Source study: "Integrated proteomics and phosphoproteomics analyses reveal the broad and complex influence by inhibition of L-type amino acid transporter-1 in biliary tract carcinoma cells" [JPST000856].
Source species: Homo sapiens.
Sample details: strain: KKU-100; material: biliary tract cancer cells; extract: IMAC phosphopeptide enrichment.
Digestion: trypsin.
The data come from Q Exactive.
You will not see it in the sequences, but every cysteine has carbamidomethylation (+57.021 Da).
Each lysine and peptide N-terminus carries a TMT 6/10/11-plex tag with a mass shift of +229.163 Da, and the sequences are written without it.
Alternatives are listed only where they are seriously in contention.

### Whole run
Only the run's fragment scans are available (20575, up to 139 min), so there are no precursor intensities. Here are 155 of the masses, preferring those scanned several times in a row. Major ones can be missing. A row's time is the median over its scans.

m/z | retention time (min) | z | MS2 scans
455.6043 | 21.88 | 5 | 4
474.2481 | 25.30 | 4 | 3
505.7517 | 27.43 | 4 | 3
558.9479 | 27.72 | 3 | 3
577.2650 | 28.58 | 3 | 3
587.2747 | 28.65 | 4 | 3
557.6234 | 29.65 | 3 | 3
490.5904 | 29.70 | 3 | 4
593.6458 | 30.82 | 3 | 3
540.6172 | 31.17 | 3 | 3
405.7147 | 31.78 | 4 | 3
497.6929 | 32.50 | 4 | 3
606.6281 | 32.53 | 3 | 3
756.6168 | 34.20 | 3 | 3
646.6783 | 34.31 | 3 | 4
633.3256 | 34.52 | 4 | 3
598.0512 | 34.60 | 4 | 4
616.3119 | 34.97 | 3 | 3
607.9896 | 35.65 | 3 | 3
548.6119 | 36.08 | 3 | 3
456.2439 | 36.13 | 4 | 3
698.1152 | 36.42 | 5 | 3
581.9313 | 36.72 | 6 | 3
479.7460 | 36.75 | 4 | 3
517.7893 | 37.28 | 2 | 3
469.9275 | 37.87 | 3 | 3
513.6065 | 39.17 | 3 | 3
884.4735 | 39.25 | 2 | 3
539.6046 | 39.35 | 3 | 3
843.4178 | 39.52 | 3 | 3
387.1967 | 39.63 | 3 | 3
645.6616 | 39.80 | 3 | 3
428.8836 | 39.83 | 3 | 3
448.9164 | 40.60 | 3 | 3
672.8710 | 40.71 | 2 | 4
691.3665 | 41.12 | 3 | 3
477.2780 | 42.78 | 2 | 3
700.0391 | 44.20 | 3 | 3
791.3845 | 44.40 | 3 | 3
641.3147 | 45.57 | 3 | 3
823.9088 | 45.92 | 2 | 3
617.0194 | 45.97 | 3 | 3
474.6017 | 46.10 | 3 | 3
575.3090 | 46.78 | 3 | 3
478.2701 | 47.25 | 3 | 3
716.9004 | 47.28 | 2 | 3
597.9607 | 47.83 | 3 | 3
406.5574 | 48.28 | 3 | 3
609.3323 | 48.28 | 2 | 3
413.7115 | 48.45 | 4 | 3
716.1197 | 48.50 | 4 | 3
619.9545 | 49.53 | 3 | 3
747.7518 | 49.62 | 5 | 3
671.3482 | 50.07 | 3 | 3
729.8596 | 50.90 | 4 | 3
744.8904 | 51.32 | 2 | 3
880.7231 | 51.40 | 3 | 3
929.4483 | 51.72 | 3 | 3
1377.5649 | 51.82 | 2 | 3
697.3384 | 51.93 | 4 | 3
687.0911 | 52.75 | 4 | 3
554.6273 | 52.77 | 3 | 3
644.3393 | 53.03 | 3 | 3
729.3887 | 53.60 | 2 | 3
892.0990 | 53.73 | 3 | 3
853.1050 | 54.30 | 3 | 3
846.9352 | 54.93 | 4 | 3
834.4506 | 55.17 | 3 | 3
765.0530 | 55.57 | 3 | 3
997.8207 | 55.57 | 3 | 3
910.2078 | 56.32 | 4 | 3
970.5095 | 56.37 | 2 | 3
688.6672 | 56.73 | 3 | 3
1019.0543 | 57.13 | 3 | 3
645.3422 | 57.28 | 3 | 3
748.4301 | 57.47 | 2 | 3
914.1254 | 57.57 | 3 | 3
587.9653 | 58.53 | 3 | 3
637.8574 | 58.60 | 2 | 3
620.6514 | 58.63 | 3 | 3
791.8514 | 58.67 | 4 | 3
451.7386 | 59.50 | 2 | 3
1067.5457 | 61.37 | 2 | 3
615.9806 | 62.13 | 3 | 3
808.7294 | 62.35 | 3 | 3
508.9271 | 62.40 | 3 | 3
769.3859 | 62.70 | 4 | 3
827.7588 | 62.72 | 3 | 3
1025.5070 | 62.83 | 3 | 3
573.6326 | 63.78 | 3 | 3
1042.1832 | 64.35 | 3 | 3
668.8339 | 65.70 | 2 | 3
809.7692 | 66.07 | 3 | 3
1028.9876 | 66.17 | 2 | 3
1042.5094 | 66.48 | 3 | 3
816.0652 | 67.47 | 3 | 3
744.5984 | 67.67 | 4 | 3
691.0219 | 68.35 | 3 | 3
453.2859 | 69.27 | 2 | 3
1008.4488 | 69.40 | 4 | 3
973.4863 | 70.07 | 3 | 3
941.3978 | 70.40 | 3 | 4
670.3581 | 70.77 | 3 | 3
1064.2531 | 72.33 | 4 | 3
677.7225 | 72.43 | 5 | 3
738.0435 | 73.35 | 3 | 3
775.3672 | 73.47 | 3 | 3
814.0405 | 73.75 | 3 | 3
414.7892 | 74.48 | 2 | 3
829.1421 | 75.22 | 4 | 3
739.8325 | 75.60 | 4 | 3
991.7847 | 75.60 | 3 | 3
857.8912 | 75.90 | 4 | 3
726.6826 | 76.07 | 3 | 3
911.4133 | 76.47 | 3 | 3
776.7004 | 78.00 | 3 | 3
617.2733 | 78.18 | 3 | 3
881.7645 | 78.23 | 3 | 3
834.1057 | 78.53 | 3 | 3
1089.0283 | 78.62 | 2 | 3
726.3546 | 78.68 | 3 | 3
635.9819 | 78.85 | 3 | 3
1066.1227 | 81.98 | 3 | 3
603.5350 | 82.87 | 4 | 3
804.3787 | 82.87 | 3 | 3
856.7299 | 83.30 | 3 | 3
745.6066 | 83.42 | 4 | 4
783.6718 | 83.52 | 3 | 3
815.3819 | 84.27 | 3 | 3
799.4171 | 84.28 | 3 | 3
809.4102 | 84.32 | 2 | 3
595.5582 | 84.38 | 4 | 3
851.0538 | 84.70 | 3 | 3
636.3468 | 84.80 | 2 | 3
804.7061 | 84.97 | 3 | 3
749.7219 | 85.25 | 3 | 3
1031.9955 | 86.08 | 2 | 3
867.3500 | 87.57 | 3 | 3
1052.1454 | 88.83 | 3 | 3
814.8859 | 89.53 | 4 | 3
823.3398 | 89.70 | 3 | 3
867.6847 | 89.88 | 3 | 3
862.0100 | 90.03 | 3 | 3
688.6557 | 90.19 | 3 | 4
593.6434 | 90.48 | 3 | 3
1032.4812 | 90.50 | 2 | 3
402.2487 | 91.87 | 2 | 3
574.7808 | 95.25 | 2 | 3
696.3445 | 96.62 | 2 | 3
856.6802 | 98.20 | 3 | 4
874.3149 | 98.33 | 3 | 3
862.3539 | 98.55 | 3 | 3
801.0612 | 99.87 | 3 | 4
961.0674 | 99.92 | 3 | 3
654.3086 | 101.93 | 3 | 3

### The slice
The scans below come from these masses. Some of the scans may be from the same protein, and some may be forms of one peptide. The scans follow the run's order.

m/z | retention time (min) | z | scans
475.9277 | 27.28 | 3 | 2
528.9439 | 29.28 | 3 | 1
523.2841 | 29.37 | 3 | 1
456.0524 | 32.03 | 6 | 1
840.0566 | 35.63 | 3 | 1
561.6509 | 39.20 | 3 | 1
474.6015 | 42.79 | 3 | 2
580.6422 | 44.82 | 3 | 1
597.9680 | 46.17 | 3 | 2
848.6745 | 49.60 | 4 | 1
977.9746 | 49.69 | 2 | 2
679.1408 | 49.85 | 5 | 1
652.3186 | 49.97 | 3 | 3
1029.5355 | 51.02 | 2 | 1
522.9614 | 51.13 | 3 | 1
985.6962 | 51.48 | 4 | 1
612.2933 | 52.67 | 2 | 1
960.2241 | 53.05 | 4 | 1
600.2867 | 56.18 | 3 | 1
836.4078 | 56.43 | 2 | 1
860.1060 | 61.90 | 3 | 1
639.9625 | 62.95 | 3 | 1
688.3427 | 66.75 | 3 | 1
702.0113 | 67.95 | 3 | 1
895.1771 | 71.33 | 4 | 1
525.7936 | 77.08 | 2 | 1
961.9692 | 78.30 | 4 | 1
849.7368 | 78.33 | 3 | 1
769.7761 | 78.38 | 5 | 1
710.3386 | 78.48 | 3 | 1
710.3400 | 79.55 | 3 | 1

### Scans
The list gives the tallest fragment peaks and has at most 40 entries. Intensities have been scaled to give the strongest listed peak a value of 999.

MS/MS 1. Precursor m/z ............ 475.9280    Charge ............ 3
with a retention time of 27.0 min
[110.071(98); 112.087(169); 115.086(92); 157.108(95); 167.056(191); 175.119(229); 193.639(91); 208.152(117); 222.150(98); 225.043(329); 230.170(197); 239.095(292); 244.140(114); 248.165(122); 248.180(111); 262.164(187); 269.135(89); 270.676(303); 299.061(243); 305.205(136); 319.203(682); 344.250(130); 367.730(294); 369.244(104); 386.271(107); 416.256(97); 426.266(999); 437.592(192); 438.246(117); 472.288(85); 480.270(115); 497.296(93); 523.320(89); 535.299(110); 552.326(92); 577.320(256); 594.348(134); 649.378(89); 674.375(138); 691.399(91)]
What it could be:
* RGPPPPPRS[Phospho]R [99%]
From: RNA-binding motif protein, X chromosome (RBMX, P38159)
Peak identities: 112.087 is Imm-R-NH3; 157.108 is y(1)-H2O; 175.119 is y(1); 193.639 is b(1)^2; 222.150 is b(2)^2; 230.170 is intact tag; 244.140 is y(2)-H3PO4; 262.164 is b(3)-NH3^2; 270.676 is b(3)^2; 319.203 is b(4)^2; 367.730 is b(5)^2; 386.271 is b(1); 416.256 is b(6)^2; 426.266 is b(2)-NH3; 497.296 is y(4)-H3PO4; 523.320 is b(3)-NH3; 594.348 is y(5)-H3PO4; 691.399 is y(6)-H3PO4

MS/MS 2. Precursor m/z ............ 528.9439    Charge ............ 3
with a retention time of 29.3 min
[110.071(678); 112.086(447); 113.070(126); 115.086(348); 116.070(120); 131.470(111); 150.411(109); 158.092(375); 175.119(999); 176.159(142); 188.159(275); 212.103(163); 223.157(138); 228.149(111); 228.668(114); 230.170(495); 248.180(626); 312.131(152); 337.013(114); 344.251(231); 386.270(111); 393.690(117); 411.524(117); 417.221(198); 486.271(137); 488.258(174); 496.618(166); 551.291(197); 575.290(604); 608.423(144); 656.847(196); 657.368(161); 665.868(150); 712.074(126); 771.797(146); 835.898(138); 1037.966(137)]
What it could be: none found

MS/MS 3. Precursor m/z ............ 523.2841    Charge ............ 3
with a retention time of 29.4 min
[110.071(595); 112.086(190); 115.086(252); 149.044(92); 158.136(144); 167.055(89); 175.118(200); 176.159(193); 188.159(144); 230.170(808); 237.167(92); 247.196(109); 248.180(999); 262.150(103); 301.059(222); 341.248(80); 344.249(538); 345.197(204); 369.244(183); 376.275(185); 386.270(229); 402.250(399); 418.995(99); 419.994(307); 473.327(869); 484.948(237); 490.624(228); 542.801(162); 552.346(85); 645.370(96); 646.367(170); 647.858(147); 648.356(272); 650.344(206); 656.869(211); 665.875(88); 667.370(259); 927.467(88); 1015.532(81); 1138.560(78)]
What it could be:
* RPS[Phospho]DSSRPK [95%]
From: SNW domain-containing protein 1 (SNW1, Q13573)
Peak identities: 112.086 is Imm-R-NH3; 230.170 is intact tag; 237.167 is y(2)^2; 376.275 is y(1); 386.270 is b(1); 402.250 is y(5)^2; 473.327 is y(2); 490.624 is prec-H3PO4^3; 542.801 is y(8)-H3PO4^2; 552.346 is b(3)-H3PO4; 667.370 is b(4)-H3PO4

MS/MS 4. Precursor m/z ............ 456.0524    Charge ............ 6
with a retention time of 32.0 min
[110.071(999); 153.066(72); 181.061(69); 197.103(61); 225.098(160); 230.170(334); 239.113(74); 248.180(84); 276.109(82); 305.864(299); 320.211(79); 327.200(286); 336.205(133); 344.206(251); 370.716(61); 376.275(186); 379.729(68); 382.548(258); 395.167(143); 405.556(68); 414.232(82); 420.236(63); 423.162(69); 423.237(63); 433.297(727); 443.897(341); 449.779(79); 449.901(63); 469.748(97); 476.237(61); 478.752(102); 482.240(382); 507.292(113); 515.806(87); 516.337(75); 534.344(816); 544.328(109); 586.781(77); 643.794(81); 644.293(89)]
What it could be:
* GRKDDDSDDESQSS[Phospho]HTGK [35%]
* GRKDDDS[Phospho]DDESQSSHTGK [30%]
* GRKDDDSDDESQS[Phospho]SHTGK [15%]
* GRKDDDSDDES[Phospho]QSSHTGK [15%]
Localization is not certain.
From: E3 UFM1-protein ligase 1 (UFL1, O94874)
Peak identities (top candidate): 110.071 is Imm-H; 230.170 is intact tag; 239.113 is int. HT; 305.864 is b(4)^3; 327.200 is y(4)-H2O^2; 336.205 is y(4)^2; 344.206 is b(5)^3; 370.716 is y(5)-H3PO4^2; 376.275 is y(1); 382.548 is b(6)^3; 414.232 is y(6)-H3PO4^2; 433.297 is y(2); 449.779 is b(4)-NH3^2; 449.901 is b(8)^3; 507.292 is b(5)-NH3^2; 515.806 is b(5)^2; 516.337 is y(3)-H2O; 534.344 is y(3)

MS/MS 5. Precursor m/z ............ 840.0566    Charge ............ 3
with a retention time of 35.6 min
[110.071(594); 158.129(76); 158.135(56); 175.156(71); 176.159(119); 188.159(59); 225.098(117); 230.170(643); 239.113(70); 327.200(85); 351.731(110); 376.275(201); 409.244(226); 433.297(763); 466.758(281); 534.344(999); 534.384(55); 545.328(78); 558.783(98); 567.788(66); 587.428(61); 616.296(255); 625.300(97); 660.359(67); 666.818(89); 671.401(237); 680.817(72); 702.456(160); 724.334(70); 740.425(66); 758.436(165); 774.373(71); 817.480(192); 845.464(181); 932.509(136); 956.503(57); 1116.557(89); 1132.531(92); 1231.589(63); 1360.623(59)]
What it could be:
* KDDDS[Phospho]DDESQSSHTGK [98%]
From: E3 UFM1-protein ligase 1 (UFL1, O94874)
Peak identities: 110.071 is Imm-H; 225.098 is int. SH; 230.170 is intact tag; 239.113 is int. HT; 327.200 is y(4)-H2O^2; 351.731 is b(2)^2; 376.275 is y(1); 409.244 is b(3)^2; 433.297 is y(2); 466.758 is b(4)^2; 534.344 is y(3); 558.783 is b(6)-H3PO4^2; 587.428 is b(1); 616.296 is b(7)-H3PO4^2; 671.401 is y(4); 680.817 is b(8)-H3PO4^2; 702.456 is b(2); 724.334 is b(9)-H3PO4^2; 740.425 is y(5)-H2O; 758.436 is y(5); 817.480 is b(3); 845.464 is y(6); 932.509 is b(4); 956.503 is y(7)-NH3; 1116.557 is b(6)-H3PO4; 1231.589 is b(7)-H3PO4; 1360.623 is b(8)-H3PO4

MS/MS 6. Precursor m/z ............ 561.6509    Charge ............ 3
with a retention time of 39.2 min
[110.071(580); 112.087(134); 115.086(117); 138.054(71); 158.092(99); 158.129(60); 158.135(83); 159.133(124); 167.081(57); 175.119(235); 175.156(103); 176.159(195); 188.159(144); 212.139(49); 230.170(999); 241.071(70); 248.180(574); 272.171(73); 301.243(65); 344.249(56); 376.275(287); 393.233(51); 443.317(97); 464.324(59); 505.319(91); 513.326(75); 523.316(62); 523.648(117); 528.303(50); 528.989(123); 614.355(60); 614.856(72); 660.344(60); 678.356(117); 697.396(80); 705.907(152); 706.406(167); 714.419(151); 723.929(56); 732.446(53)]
What it could be:
* VRT[Phospho]RENLEK [90%]
From: Caveolae-associated protein 1 (CAVIN1, Q6NZI2)
Peak identities: 112.087 is Imm-R-NH3; 230.170 is intact tag; 301.243 is a(1); 376.275 is y(1); 505.319 is y(2); 528.989 is prec-H3PO4^3; 732.446 is y(4)

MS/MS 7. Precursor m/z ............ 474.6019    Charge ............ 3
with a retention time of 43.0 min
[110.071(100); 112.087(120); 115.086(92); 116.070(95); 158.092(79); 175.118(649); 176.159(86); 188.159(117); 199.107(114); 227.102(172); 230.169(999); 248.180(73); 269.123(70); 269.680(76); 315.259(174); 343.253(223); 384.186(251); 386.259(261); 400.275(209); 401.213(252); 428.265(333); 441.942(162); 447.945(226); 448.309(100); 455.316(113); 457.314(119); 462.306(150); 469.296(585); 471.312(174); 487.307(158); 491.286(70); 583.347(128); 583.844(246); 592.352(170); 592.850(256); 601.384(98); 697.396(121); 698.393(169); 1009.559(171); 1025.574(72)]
What it could be:
* LGS[Phospho]PKPER [99%]
From: Zinc finger CCCH domain-containing protein 18 (ZC3H18, Q86VM9)
Peak identities: 112.087 is Imm-R-NH3; 158.092 is y(1)-NH3; 175.118 is y(1); 199.107 is int. PE-CO; 227.102 is int. PE; 230.169 is intact tag; 315.259 is a(1); 343.253 is b(1); 384.186 is y(3)-NH3; 400.275 is b(2); 401.213 is y(3); 428.265 is y(5)^2; 441.942 is prec-H3PO4^3; 455.316 is int. PK; 462.306 is b(5)-H3PO4^2; 469.296 is b(3)-H3PO4; 491.286 is y(7)-H3PO4^2

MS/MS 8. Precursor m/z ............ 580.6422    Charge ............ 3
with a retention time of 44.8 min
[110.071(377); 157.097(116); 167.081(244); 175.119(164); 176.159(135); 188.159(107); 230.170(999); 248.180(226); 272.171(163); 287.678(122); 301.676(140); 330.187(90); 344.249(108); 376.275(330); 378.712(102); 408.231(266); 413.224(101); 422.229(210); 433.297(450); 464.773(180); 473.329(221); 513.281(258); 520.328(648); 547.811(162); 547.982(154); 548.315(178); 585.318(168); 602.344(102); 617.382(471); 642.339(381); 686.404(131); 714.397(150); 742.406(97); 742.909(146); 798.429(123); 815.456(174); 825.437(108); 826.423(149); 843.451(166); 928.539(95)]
What it could be:
* RSEGPSLS[Phospho]PSGK [99%]
From: Uncharacterized protein C17orf100 (C17orf100, A8MU93)
Peak identities: 230.170 is intact tag; 301.676 is b(3)^2; 330.187 is b(4)^2; 376.275 is y(1); 378.712 is b(5)^2; 413.224 is b(6)-H2O^2; 422.229 is b(6)^2; 433.297 is y(2); 513.281 is b(8)-H3PO4^2; 520.328 is y(3); 547.982 is prec-H3PO4^3; 548.315 is prec-H3PO4^3 M+1; 585.318 is b(3)-NH3; 602.344 is b(3); 617.382 is y(4); 642.339 is b(4)-NH3; 686.404 is y(5)-H3PO4; 815.456 is a(6); 825.437 is b(6)-H2O; 826.423 is b(6)-NH3; 843.451 is b(6)

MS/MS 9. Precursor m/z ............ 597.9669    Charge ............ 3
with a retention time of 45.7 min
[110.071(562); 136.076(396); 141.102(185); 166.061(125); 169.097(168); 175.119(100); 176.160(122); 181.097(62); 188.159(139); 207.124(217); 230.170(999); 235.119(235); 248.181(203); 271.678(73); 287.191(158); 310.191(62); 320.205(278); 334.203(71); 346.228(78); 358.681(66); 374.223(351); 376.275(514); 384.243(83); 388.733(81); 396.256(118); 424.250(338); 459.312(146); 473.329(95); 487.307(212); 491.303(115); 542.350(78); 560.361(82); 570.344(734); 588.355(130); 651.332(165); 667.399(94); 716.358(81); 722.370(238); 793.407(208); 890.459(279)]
What it could be:
* GSLT[Phospho]PHPAACDK [99%]
From: Peregrin (BRPF1, P55201)
Peak identities: 110.071 is Imm-H; 141.102 is int. PA-CO; 169.097 is int. PA; 207.124 is int. PH-CO; 230.170 is intact tag; 235.119 is int. PH; 287.191 is b(1); 346.228 is a(2); 374.223 is b(2); 376.275 is y(1); 459.312 is a(3); 487.307 is b(3); 491.303 is y(2); 570.344 is b(4)-H3PO4; 651.332 is y(3); 667.399 is b(5)-H3PO4; 722.370 is y(4); 793.407 is y(5); 890.459 is y(6)

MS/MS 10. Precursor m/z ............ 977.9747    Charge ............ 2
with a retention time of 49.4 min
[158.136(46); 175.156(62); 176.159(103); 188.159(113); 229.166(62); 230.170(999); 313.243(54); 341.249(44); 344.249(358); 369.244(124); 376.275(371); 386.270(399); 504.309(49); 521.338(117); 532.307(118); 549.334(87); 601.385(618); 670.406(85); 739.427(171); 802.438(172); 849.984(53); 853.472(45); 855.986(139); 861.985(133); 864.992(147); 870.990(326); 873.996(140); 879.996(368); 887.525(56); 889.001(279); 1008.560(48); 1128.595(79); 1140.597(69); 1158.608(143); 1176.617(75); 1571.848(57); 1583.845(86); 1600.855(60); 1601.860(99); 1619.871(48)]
What it could be:
* RYPSS[Phospho]ISSS[Phospho]PQK [35%]
* RYPS[Phospho]SISSS[Phospho]PQK [25%]
* RYPSSISS[Phospho]S[Phospho]PQK [15%]
* RYPSSIS[Phospho]SS[Phospho]PQK [10%]
Localization is not certain.
From: Ubiquitin-associated protein 2-like (UBAP2L, Q14157)
Peak identities (top candidate): 230.170 is intact tag; 376.275 is y(1); 386.270 is b(1); 521.338 is a(2); 532.307 is b(2)-NH3; 549.334 is b(2); 601.385 is y(3); 670.406 is y(4)-H3PO4; 802.438 is b(5)-H3PO4

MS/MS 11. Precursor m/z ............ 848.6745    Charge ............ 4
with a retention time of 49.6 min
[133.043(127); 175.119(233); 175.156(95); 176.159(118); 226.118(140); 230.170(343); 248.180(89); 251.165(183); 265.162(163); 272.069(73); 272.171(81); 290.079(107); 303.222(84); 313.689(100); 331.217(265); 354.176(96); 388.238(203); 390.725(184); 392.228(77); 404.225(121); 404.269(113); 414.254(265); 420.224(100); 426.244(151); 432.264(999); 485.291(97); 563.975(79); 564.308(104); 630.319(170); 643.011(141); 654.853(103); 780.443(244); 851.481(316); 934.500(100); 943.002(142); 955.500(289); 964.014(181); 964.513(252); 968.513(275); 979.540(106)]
What it could be:
* TTPPPGAQCEVPAS[Phospho]PQRPSRPGALPEQTR [85%]
From: Polyadenylate-binding protein-interacting protein 1 (PAIP1, Q9H074)
Peak identities: 133.043 is Imm-C(cam); 175.119 is y(1); 226.118 is int. PQ; 230.170 is intact tag; 272.069 is int. CE-H2O; 290.079 is int. CE; 303.222 is a(1); 331.217 is b(1); 354.176 is int. PGAQ; 404.225 is y(3); 404.269 is a(2); 414.254 is b(2)-H2O; 420.224 is int. PPPGA; 432.264 is b(2); 563.975 is y(15)^3; 564.308 is y(15)^3 M+1; 630.319 is y(5); 654.853 is y(12)^2; 780.443 is b(6); 851.481 is b(7); 964.014 is y(18)-H3PO4^2; 964.513 is y(18)-H3PO4^2 M+1; 968.513 is y(9); 979.540 is b(8)

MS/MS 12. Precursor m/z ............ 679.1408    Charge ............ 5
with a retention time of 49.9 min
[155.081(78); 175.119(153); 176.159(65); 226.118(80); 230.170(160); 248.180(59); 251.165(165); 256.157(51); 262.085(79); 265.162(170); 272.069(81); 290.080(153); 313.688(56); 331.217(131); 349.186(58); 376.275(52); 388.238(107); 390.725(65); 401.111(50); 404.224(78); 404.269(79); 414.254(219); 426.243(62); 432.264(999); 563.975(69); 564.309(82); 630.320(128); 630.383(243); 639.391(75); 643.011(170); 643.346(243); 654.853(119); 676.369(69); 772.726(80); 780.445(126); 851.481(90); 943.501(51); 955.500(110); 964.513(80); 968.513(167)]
Same neutral mass as scan 11, in a different charge state and at about the same time. Shared peaks include that scan's b(6), b(7), y(1), y(3), y(5), y(9), y(12)^2 and y(15)^3.
What it could be:
* TTPPPGAQCEVPAS[Phospho]PQRPSRPGALPEQTR [85%]
From: Polyadenylate-binding protein-interacting protein 1 (PAIP1, Q9H074)
Peak identities: 155.081 is int. PG; 175.119 is y(1); 226.118 is int. PQ; 230.170 is intact tag; 262.085 is int. CE-CO; 272.069 is int. CE-H2O; 290.080 is int. CE; 331.217 is b(1); 349.186 is int. PPPG; 404.224 is y(3); 404.269 is a(2); 414.254 is b(2)-H2O; 432.264 is b(2); 563.975 is y(15)^3; 564.309 is y(15)^3 M+1; 630.320 is y(5); 654.853 is y(12)^2; 780.445 is b(6); 851.481 is b(7); 968.513 is y(9)

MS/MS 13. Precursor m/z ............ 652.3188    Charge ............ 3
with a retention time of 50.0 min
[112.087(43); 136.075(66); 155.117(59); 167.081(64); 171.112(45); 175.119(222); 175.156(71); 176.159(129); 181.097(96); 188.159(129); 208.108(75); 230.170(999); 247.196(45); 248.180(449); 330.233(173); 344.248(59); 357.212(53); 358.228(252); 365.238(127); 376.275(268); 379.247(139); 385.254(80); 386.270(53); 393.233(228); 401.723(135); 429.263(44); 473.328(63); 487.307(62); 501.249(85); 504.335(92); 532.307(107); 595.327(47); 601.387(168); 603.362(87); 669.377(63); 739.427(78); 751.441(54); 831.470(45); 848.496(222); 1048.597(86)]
What it could be:
* RYPSS[Phospho]ISSS[Phospho]PQK [35%]
* RYPSS[Phospho]ISS[Phospho]SPQK [15%]
* RYPS[Phospho]SISSS[Phospho]PQK [15%]
* RYPSS[Phospho]IS[Phospho]SSPQK [10%]
Localization is not certain.
From: Ubiquitin-associated protein 2-like (UBAP2L, Q14157), if the peptide is right
Peak identities (top candidate): 112.087 is Imm-R-NH3; 136.075 is Imm-Y; 230.170 is intact tag; 376.275 is y(1); 386.270 is b(1); 401.723 is b(5)-H3PO4^2; 487.307 is y(2)-NH3; 504.335 is y(2); 532.307 is b(2)-NH3; 601.387 is y(3)

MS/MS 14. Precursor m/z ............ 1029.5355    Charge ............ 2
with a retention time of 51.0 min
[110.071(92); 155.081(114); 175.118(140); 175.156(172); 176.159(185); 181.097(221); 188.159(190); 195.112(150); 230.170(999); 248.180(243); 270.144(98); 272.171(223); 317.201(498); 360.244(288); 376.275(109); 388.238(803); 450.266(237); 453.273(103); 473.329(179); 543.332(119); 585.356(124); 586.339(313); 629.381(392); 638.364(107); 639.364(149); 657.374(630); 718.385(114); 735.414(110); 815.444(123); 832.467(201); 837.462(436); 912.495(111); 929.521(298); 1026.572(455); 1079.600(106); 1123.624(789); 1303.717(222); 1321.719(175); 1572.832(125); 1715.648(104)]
What it could be:
* SAPTAPT[Phospho]PPPPPPPATPR [99%]
From: Zinc finger MYM-type protein 3 (ZMYM3, Q14202)
Peak identities: 175.118 is y(1); 195.112 is int. PP; 230.170 is intact tag; 270.144 is int. APT; 272.171 is y(2); 317.201 is b(1); 360.244 is a(2); 388.238 is b(2); 586.339 is b(4); 629.381 is a(5); 638.364 is y(6); 639.364 is b(5)-H2O; 657.374 is b(5); 718.385 is y(7)-NH3; 735.414 is y(7); 815.444 is y(8)-NH3; 832.467 is y(8); 837.462 is b(7)-H3PO4; 912.495 is y(9)-NH3; 929.521 is y(9); 1026.572 is y(10); 1123.624 is y(11); 1303.717 is y(13)-H3PO4

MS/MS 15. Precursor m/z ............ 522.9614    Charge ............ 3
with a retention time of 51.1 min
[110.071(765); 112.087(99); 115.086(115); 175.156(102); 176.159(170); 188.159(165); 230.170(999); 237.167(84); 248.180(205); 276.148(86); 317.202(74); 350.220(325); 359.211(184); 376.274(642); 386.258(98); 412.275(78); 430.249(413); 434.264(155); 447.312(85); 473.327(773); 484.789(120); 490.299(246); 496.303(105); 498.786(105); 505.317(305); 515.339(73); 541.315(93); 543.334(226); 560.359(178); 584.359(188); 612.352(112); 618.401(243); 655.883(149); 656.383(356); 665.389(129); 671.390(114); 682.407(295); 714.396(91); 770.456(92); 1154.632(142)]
What it could be:
* EALRVS[Phospho]EPK [99%]
From: SWI/SNF-related matrix-associated actin-dependent regulator of chromatin subfamily A member 5 (SMARCA5, O60264) (or a close relative)
Peak identities: 112.087 is Imm-R-NH3; 230.170 is intact tag; 237.167 is y(2)^2; 350.220 is b(4)^2; 359.211 is b(1); 376.274 is y(1); 430.249 is b(2); 434.264 is b(6)-H3PO4^2; 473.327 is y(2); 490.299 is prec-H3PO4^3; 498.786 is b(7)-H3PO4^2; 515.339 is a(3); 543.334 is b(3); 584.359 is y(3)-H2O; 671.390 is y(4)-H3PO4; 682.407 is b(4)-NH3; 770.456 is y(5)-H3PO4

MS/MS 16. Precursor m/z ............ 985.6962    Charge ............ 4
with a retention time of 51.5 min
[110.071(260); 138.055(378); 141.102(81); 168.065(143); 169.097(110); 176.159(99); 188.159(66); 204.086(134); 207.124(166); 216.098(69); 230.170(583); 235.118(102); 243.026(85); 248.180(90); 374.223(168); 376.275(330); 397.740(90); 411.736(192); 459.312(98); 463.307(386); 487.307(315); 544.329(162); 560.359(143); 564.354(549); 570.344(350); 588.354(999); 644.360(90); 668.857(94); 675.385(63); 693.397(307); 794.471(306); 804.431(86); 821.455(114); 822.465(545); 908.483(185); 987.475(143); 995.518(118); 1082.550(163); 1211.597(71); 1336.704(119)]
What it could be:
* GSLTPHPAACDKDGQT[Phospho]DS[Phospho]AAEESSSQETSK as its M+1 isotope [85%]
From: Peregrin (BRPF1, P55201)
Peak identities: 110.071 is Imm-H; 141.102 is int. PA-CO; 169.097 is int. PA; 207.124 is int. PH-CO; 216.098 is int. SQ; 230.170 is intact tag; 235.118 is int. PH; 374.223 is b(2); 376.275 is y(1); 411.736 is b(6)^2; 459.312 is a(3); 463.307 is y(2); 487.307 is b(3); 560.359 is a(4); 564.354 is y(3); 570.344 is b(4)-H2O; 588.354 is b(4); 675.385 is y(4)-H2O; 693.397 is y(4); 794.471 is a(6); 804.431 is y(5)-NH3; 821.455 is y(5); 822.465 is b(6); 908.483 is y(6); 995.518 is y(7); 1082.550 is y(8); 1211.597 is y(9)

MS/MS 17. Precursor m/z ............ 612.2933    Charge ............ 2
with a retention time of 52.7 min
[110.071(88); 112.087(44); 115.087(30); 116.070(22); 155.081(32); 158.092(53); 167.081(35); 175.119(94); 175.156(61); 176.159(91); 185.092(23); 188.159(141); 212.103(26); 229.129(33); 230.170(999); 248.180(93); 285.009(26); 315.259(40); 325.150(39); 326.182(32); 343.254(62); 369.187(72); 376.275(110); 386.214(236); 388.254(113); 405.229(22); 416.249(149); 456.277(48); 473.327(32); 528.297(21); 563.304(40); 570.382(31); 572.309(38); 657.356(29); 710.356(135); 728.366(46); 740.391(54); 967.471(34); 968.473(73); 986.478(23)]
What it could be:
* WPSGT[Phospho]PGGR [95%]
From: DENN domain-containing protein 4B (DENND4B, O75064)
Peak identities: 112.087 is Imm-R-NH3; 158.092 is y(1)-NH3; 175.119 is y(1); 212.103 is int. PGG; 230.170 is intact tag; 369.187 is y(4)-NH3; 386.214 is y(4); 388.254 is a(1); 416.249 is b(1); 563.304 is prec-H3PO4^2; 657.356 is b(4); 710.356 is y(8)-H3PO4; 740.391 is b(5)-H3PO4

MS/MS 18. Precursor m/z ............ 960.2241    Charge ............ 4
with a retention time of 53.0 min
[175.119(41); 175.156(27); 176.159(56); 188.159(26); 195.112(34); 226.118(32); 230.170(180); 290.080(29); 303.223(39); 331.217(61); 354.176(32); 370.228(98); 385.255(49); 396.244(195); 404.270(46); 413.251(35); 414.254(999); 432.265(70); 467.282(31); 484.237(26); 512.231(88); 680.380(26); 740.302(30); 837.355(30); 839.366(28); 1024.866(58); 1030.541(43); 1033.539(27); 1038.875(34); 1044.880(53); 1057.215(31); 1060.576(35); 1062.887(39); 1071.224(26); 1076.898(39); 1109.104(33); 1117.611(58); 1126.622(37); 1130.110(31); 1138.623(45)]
What it could be:
* TT[Phospho]PPPGAQCEVPAS[Phospho]PQRPSRPGALPEQTRPLR [30%]
* TT[Phospho]PPPGAQCEVPASPQRPSRPGALPEQT[Phospho]RPLR [15%]
* TT[Phospho]PPPGAQCEVPASPQRPS[Phospho]RPGALPEQTRPLR [10%]
Localization is not certain.
From: Polyadenylate-binding protein-interacting protein 1 (PAIP1, Q9H074), if the peptide is right
Peak identities (top candidate): 175.119 is y(1); 195.112 is int. PP; 226.118 is int. PQ; 230.170 is intact tag; 290.080 is int. CE; 303.223 is a(1); 331.217 is b(1); 354.176 is int. PGAQ; 385.255 is y(3); 414.254 is b(2)-H3PO4; 484.237 is a(2); 512.231 is b(2)

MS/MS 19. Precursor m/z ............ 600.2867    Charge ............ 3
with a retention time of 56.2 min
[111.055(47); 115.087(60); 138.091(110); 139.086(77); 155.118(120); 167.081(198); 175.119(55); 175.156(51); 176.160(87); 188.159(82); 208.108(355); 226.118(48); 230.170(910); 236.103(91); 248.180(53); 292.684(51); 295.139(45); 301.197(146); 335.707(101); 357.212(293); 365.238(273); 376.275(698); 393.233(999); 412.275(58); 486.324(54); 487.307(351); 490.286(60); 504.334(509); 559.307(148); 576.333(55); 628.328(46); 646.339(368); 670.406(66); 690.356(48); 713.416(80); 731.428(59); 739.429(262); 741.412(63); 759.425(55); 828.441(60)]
What it could be:
* YPS[Phospho]SISSS[Phospho]PQK [50%]
* YPSS[Phospho]ISSS[Phospho]PQK [25%]
Localization is not certain.
From: Ubiquitin-associated protein 2-like (UBAP2L, Q14157), if the peptide is right
Peak identities (top candidate): 226.118 is int. PQ; 230.170 is intact tag; 292.684 is y(3)-NH3^2; 301.197 is y(3)^2; 335.707 is y(4)-H3PO4^2; 365.238 is a(1); 376.275 is y(1); 393.233 is b(1); 486.324 is y(2)-H2O; 487.307 is y(2)-NH3; 490.286 is b(2); 504.334 is y(2); 559.307 is b(3)-H3PO4; 646.339 is b(4)-H3PO4; 670.406 is y(4)-H3PO4; 759.425 is b(5)-H3PO4

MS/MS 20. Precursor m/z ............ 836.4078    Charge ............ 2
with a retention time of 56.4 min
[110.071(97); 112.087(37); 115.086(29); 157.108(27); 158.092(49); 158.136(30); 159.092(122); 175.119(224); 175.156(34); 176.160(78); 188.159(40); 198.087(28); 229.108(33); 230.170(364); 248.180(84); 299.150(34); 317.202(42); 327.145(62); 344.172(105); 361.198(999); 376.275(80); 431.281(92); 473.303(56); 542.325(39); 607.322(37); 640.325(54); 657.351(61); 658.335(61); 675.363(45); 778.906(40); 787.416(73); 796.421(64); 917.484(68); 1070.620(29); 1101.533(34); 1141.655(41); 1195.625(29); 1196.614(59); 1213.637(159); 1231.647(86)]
What it could be:
* SRS[Phospho]DITQVDWR [60%]
* SRSDIT[Phospho]QVDWR [40%]
Localization is not certain.
From: Pleckstrin homology domain-containing family M member 3 (PLEKHM3, Q6ZWE6)
Peak identities (top candidate): 112.087 is Imm-R-NH3; 157.108 is y(1)-H2O; 158.092 is y(1)-NH3; 159.092 is Imm-W; 175.119 is y(1); 230.170 is intact tag; 317.202 is b(1); 344.172 is y(2)-NH3; 361.198 is y(2); 473.303 is b(2); 542.325 is b(3)-H3PO4; 607.322 is b(9)-H3PO4^2; 657.351 is b(4)-H3PO4; 787.416 is prec-H3PO4^2; 917.484 is y(7); 1101.533 is y(9)-H3PO4; 1213.637 is b(9)-H3PO4

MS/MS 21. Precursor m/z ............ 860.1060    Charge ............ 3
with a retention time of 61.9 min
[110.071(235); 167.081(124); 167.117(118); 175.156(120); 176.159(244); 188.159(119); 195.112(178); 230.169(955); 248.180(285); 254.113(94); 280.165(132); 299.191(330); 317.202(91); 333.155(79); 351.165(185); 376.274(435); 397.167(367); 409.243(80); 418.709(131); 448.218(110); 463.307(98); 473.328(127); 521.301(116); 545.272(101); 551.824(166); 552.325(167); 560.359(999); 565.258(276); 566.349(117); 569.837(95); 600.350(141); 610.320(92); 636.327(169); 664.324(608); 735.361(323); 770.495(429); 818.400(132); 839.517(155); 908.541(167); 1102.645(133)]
What it could be:
* S[Phospho]PAVATS[Phospho]TAAPPPPSSPLPSK [30%]
* S[Phospho]PAVAT[Phospho]STAAPPPPSSPLPSK [25%]
* S[Phospho]PAVATST[Phospho]AAPPPPSSPLPSK [25%]
* S[Phospho]PAVATSTAAPPPPSS[Phospho]PLPSK [15%]
Localization is not certain.
From: Ubiquitin-associated protein 2-like (UBAP2L, Q14157)
Peak identities (top candidate): 167.117 is int. PP-CO; 195.112 is int. PP; 230.169 is intact tag; 376.274 is y(1); 397.167 is b(1); 463.307 is y(2); 560.359 is y(3); 565.258 is b(3); 566.349 is b(4)-H3PO4; 569.837 is y(9)^2; 636.327 is a(4); 664.324 is b(4); 735.361 is b(5); 770.495 is y(5); 818.400 is b(6)-H2O; 839.517 is y(6)-H2O

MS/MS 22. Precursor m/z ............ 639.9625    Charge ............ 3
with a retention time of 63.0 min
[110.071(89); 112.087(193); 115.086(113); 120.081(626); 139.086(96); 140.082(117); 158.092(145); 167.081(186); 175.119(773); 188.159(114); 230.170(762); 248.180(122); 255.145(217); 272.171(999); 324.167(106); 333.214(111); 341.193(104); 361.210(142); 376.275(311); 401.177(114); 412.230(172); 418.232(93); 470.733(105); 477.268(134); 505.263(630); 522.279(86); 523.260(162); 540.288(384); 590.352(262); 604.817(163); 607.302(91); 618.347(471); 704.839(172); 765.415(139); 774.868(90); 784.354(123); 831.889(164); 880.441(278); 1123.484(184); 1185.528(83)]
What it could be:
* MGSIFDREDQAS[Phospho]PR [99%]
From: Smoothelin (SMTN, P53814)
Peak identities: 112.087 is Imm-R-NH3; 120.081 is Imm-F; 158.092 is y(1)-NH3; 175.119 is y(1); 230.170 is intact tag; 255.145 is y(2)-NH3; 272.171 is y(2); 333.214 is a(1); 341.193 is y(3)-H3PO4; 361.210 is b(1); 401.177 is int. DRE; 412.230 is y(4)-H3PO4; 418.232 is b(2); 470.733 is y(8)-H3PO4^2; 477.268 is a(3); 505.263 is b(3); 540.288 is y(5)-H3PO4; 590.352 is a(4); 607.302 is prec-H3PO4^3; 618.347 is b(4); 704.839 is b(10)^2; 765.415 is b(5); 774.868 is b(12)-H3PO4^2; 784.354 is y(7)-H3PO4; 880.441 is b(6)

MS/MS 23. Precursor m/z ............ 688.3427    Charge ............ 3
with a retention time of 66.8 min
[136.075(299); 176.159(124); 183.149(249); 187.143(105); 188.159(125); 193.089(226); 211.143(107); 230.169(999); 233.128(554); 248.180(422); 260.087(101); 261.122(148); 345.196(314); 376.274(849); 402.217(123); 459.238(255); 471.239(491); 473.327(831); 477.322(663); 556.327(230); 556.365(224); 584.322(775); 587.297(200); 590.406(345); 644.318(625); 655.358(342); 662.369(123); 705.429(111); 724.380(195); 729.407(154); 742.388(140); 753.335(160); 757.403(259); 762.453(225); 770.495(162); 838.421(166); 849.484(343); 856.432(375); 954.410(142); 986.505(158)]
What it could be:
* DGS[Phospho]LASNPYSGDLTK [99%]
From: Ubiquitin-associated protein 2-like (UBAP2L, Q14157)
Peak identities: 136.075 is Imm-Y; 230.169 is intact tag; 233.128 is int. PY-CO; 260.087 is int. SGD; 261.122 is int. PY; 345.196 is b(1); 376.274 is y(1); 402.217 is b(2); 471.239 is b(3)-H3PO4; 477.322 is y(2); 584.322 is b(4)-H3PO4; 590.406 is y(3); 655.358 is b(5)-H3PO4; 705.429 is y(4); 742.388 is b(6)-H3PO4; 753.335 is b(5); 762.453 is y(5); 849.484 is y(6); 856.432 is b(7)-H3PO4; 954.410 is b(7)

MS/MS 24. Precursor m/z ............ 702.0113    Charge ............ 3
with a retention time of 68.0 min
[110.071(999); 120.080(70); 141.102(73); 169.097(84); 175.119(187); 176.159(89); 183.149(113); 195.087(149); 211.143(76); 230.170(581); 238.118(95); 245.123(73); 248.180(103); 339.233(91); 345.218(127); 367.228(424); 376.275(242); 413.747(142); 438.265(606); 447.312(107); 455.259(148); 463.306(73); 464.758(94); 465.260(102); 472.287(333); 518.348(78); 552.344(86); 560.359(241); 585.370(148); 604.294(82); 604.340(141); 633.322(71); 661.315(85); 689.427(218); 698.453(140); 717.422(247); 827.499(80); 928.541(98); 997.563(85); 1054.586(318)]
What it could be:
* HAPS[Phospho]LHGS[Phospho]TELLPLSR [95%]
From: Rab GTPase-binding effector protein 2 (RABEP2, Q9H5N1)
Peak identities: 110.071 is Imm-H; 141.102 is int. AP-CO; 169.097 is int. AP; 175.119 is y(1); 183.149 is int. LP-CO; 195.087 is int. HG; 211.143 is int. LP; 230.170 is intact tag; 245.123 is y(2)-NH3; 339.233 is a(1); 367.228 is b(1); 438.265 is b(2); 455.259 is y(4)-NH3; 472.287 is y(4); 585.370 is y(5); 604.340 is b(4)-H3PO4; 698.453 is y(6); 717.422 is b(5)-H3PO4; 827.499 is y(7); 928.541 is y(8); 997.563 is y(9)-H3PO4; 1054.586 is y(10)-H3PO4

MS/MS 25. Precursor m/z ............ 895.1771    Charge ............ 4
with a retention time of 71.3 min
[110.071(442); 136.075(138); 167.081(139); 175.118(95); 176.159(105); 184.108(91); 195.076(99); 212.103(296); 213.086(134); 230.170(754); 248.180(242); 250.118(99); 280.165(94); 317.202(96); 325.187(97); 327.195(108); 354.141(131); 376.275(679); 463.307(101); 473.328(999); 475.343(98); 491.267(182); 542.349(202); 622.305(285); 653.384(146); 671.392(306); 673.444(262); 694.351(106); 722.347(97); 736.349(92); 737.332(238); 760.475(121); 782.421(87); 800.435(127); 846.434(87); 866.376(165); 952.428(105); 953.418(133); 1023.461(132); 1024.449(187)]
What it could be: not identified

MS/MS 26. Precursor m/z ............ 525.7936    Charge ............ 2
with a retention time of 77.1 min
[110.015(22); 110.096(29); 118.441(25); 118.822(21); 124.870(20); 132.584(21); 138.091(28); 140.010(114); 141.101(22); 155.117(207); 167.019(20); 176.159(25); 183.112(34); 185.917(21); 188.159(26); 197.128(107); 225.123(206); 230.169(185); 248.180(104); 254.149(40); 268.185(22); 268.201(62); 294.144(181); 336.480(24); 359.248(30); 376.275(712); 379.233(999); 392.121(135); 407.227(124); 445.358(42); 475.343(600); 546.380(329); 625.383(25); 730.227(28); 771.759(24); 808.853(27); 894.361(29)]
What it could be: no confident match

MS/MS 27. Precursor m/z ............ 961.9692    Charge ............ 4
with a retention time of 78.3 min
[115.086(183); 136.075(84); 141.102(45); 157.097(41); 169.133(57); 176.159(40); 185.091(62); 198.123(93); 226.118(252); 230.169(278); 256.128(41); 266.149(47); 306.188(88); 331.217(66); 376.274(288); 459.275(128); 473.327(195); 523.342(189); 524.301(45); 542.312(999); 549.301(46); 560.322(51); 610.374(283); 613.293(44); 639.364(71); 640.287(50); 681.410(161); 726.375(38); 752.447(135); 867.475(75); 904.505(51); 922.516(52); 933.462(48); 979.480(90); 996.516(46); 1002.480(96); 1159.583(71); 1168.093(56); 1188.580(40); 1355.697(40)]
What it could be:
* TQT[Phospho]PPVSPAPQPTEERLPSS[Phospho]PVYEDAASFK [65%]
* TQT[Phospho]PPVSPAPQPTEERLPS[Phospho]SPVYEDAASFK [15%]
* TQT[Phospho]PPVSPAPQPT[Phospho]EERLPSSPVYEDAASFK [10%]
Localization is not certain.
From: Src substrate cortactin (CTTN, Q14247)
Peak identities (top candidate): 136.075 is Imm-Y; 157.097 is int. SP-CO; 185.091 is int. SP; 198.123 is int. PQ-CO; 226.118 is int. PQ; 230.169 is intact tag; 256.128 is int. SPA; 266.149 is int. PAP; 331.217 is b(1); 376.274 is y(1); 459.275 is b(2); 523.342 is y(2); 542.312 is b(3)-H3PO4; 549.301 is int. PPVSPA; 610.374 is y(3); 613.293 is int. PTEER; 639.364 is b(4)-H3PO4; 640.287 is b(3); 681.410 is y(4); 726.375 is int. PTEERL; 752.447 is y(5); 867.475 is y(6); 922.516 is b(7)-H3PO4; 933.462 is b(6); 979.480 is y(7)-NH3; 996.516 is y(7); 1002.480 is b(7)-H2O; 1159.583 is y(8); 1188.580 is b(9); 1355.697 is y(10)

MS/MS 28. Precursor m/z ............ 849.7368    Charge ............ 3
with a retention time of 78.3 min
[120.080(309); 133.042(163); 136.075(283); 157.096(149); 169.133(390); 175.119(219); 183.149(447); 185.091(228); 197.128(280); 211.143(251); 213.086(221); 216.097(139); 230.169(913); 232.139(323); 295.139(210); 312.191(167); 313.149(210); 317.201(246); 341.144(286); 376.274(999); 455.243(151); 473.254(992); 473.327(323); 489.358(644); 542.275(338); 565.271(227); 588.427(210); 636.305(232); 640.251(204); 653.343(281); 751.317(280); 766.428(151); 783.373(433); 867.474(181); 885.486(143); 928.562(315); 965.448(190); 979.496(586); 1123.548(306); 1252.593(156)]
What it could be:
* SSS[Phospho]PTLTPSQEGSPVFAGFEGR [80%]
* SS[Phospho]SPTLTPSQEGSPVFAGFEGR [20%]
Localization is not certain.
From: MSL complex subunit 3B (MSL3B, P0C860)
Peak identities (top candidate): 120.080 is Imm-F; 175.119 is y(1); 230.169 is intact tag; 232.139 is y(2); 295.139 is int. PSQ-H2O; 312.191 is int. PTL; 313.149 is int. PSQ; 317.201 is b(1); 473.254 is b(3)-H3PO4; 565.271 is y(5); 636.305 is y(6); 751.317 is b(5)-H2O; 783.373 is y(7); 885.486 is b(7)-H3PO4; 965.448 is b(7)-H2O; 979.496 is y(9); 1123.548 is y(11); 1252.593 is y(12)

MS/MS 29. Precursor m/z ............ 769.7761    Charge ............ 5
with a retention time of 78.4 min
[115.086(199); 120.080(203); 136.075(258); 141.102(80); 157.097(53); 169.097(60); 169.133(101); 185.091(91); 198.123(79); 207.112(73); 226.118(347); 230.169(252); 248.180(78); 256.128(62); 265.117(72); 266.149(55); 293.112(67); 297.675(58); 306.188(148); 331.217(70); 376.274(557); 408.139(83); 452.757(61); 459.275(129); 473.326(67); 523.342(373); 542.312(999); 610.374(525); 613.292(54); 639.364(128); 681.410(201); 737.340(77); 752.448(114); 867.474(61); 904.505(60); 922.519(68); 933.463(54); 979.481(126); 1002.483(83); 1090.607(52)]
What it could be:
* TQT[Phospho]PPVSPAPQPTEERLPSS[Phospho]PVYEDAASFK [55%]
* TQT[Phospho]PPVSPAPQPTEERLPSSPVY[Phospho]EDAASFK [15%]
* TQT[Phospho]PPVSPAPQPTEERLPS[Phospho]SPVYEDAASFK [15%]
* TQT[Phospho]PPVSPAPQPT[Phospho]EERLPSSPVYEDAASFK [10%]
Localization is not certain.
From: Src substrate cortactin (CTTN, Q14247)
Peak identities (top candidate): 120.080 is Imm-F; 136.075 is Imm-Y; 141.102 is int. PA-CO; 157.097 is int. SP-CO; 169.097 is int. PA; 185.091 is int. SP; 198.123 is int. PQ-CO; 226.118 is int. PQ; 230.169 is intact tag; 256.128 is int. SPA; 265.117 is int. YE-CO; 266.149 is int. PAP; 293.112 is int. YE; 331.217 is b(1); 376.274 is y(1); 408.139 is int. YED; 459.275 is b(2); 523.342 is y(2); 542.312 is b(3)-H3PO4; 610.374 is y(3); 613.292 is int. PTEER; 639.364 is b(4)-H3PO4; 681.410 is y(4); 737.340 is b(4); 752.448 is y(5); 867.474 is y(6); 922.519 is b(7)-H3PO4; 933.463 is b(6); 979.481 is y(7)-NH3; 1002.483 is b(7)-H2O; 1090.607 is b(9)-H3PO4

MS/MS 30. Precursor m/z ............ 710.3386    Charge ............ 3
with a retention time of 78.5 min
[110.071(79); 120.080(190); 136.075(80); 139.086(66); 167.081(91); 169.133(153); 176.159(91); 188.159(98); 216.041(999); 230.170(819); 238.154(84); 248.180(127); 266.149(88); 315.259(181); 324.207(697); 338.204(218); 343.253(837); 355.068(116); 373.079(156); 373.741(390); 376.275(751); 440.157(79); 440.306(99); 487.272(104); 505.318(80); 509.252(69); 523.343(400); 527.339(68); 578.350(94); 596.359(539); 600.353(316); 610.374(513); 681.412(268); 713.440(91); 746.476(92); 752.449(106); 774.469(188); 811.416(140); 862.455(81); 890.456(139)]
What it could be:
* LPSS[Phospho]PVY[Phospho]EDAASFK [98%]
From: Src substrate cortactin (CTTN, Q14247)
Peak identities: 120.080 is Imm-F; 136.075 is Imm-Y; 216.041 is Imm-Y(ph); 230.170 is intact tag; 315.259 is a(1); 343.253 is b(1); 355.068 is int. Y[Phospho]E-H2O; 373.079 is int. Y[Phospho]E; 376.275 is y(1); 440.157 is int. PVY[Phospho]; 440.306 is b(2); 523.343 is y(2); 527.339 is b(3); 596.359 is b(4)-H3PO4; 610.374 is y(3); 681.412 is y(4); 752.449 is y(5); 862.455 is a(6); 890.456 is b(6)

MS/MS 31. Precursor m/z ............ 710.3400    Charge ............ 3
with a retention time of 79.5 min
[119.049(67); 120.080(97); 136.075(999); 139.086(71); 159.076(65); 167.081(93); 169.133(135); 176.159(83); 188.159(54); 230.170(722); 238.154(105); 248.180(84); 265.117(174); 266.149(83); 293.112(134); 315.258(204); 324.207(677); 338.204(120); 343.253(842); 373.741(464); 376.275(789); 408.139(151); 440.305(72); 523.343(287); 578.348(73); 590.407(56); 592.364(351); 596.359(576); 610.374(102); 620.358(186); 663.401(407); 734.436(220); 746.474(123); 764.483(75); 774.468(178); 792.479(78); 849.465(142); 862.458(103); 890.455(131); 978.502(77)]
The same precursor as scan 30. A modification may sit on another residue here, which would move the fragments between the two sites. The peaks in common include scan 30's b(1), b(2), b(6), y(1) and y(2).
What it could be:
* LPSS[Phospho]PVYEDAAS[Phospho]FK [85%]
* LPS[Phospho]SPVYEDAAS[Phospho]FK [10%]
Localization is not certain.
From: Src substrate cortactin (CTTN, Q14247)
Peak identities (top candidate): 120.080 is Imm-F; 136.075 is Imm-Y; 230.170 is intact tag; 265.117 is int. YE-CO; 293.112 is int. YE; 315.258 is a(1); 343.253 is b(1); 376.275 is y(1); 408.139 is int. YED; 440.305 is b(2); 523.343 is y(2); 592.364 is y(3)-H3PO4; 596.359 is b(4)-H3PO4; 663.401 is y(4)-H3PO4; 734.436 is y(5)-H3PO4; 792.479 is b(6)-H3PO4; 849.465 is y(6)-H3PO4; 862.458 is a(6); 890.455 is b(6); 978.502 is y(7)-H3PO4

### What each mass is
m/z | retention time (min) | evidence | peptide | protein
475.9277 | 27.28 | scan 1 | RGPPPPPRS[Phospho]R | RBMX
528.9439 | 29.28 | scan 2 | no label | -
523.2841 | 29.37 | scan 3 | RPS[Phospho]DSSRPK | SNW1
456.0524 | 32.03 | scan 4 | GRKDDDSDDESQSS[Phospho]HTGK (site uncertain) | UFL1
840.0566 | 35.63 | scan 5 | KDDDS[Phospho]DDESQSSHTGK | UFL1
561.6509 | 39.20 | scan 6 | VRT[Phospho]RENLEK | CAVIN1
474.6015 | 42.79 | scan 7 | LGS[Phospho]PKPER | ZC3H18
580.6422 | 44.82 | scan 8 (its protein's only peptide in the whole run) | RSEGPSLS[Phospho]PSGK | C17orf100 (rests on one peptide)
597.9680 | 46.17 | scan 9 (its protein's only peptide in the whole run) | GSLT[Phospho]PHPAACDK | BRPF1 (rests on one peptide)
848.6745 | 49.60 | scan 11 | TTPPPGAQCEVPAS[Phospho]PQRPSRPGALPEQTR | PAIP1
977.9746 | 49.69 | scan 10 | RYPSS[Phospho]ISSS[Phospho]PQK (site uncertain) | UBAP2L
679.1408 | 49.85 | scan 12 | TTPPPGAQCEVPAS[Phospho]PQRPSRPGALPEQTR | PAIP1
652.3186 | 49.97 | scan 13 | RYPSS[Phospho]ISSS[Phospho]PQK (only a guess) | UBAP2L, if the peptide is right
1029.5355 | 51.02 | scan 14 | SAPTAPT[Phospho]PPPPPPPATPR | ZMYM3
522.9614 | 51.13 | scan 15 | EALRVS[Phospho]EPK | SMARCA5 (or a close relative)
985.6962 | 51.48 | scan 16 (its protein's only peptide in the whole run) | GSLTPHPAACDKDGQT[Phospho]DS[Phospho]AAEESSSQETSK as its M+1 isotope | BRPF1 (rests on one peptide)
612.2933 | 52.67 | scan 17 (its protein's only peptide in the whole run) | WPSGT[Phospho]PGGR | DENND4B (rests on one peptide)
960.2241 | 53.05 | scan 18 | TT[Phospho]PPPGAQCEVPAS[Phospho]PQRPSRPGALPEQTRPLR (only a guess) | PAIP1, if the peptide is right
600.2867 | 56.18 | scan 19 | YPS[Phospho]SISSS[Phospho]PQK (uncertain) | UBAP2L, if the peptide is right
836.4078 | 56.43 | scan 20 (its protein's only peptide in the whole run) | SRS[Phospho]DITQVDWR (site uncertain) | PLEKHM3 (rests on one peptide)
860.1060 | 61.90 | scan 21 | S[Phospho]PAVATS[Phospho]TAAPPPPSSPLPSK (site uncertain) | UBAP2L
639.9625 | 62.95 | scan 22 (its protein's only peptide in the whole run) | MGSIFDREDQAS[Phospho]PR | SMTN (rests on one peptide)
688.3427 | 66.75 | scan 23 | DGS[Phospho]LASNPYSGDLTK | UBAP2L
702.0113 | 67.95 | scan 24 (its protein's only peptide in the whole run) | HAPS[Phospho]LHGS[Phospho]TELLPLSR | RABEP2 (rests on one peptide)
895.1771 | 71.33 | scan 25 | no label | -
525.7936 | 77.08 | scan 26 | no label | -
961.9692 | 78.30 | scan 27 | TQT[Phospho]PPVSPAPQPTEERLPSS[Phospho]PVYEDAASFK (site uncertain) | CTTN
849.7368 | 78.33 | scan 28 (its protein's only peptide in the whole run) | SSS[Phospho]PTLTPSQEGSPVFAGFEGR (site uncertain) | MSL3B (rests on one peptide)
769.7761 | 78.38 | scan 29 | TQT[Phospho]PPVSPAPQPTEERLPSS[Phospho]PVYEDAASFK (site uncertain) | CTTN
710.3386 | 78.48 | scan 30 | LPSS[Phospho]PVY[Phospho]EDAASFK | CTTN
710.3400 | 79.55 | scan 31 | LPSS[Phospho]PVYEDAAS[Phospho]FK (site uncertain) | CTTN

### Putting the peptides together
- Scans 4 and 5: 2 peptides of E3 UFM1-protein ligase 1 (UFL1, O94874). These scans cover residues 452-469 of its 794 residues.
- Scans 9 and 16: 2 peptides of Peregrin (BRPF1, P55201). These scans cover residues 843-872 of its 1214 residues.
- Scans 10, 21 and 23: 3 peptides of Ubiquitin-associated protein 2-like (UBAP2L, Q14157). These scans cover residues 439-459, 601-612 and 850-864 of its 1087 residues. Scans 13 and 19 may belong here too.
- Scans 27, 29, 30 and 31: 2 peptides of Src substrate cortactin (CTTN, Q14247). These scans cover residues 399-428 of its 550 residues.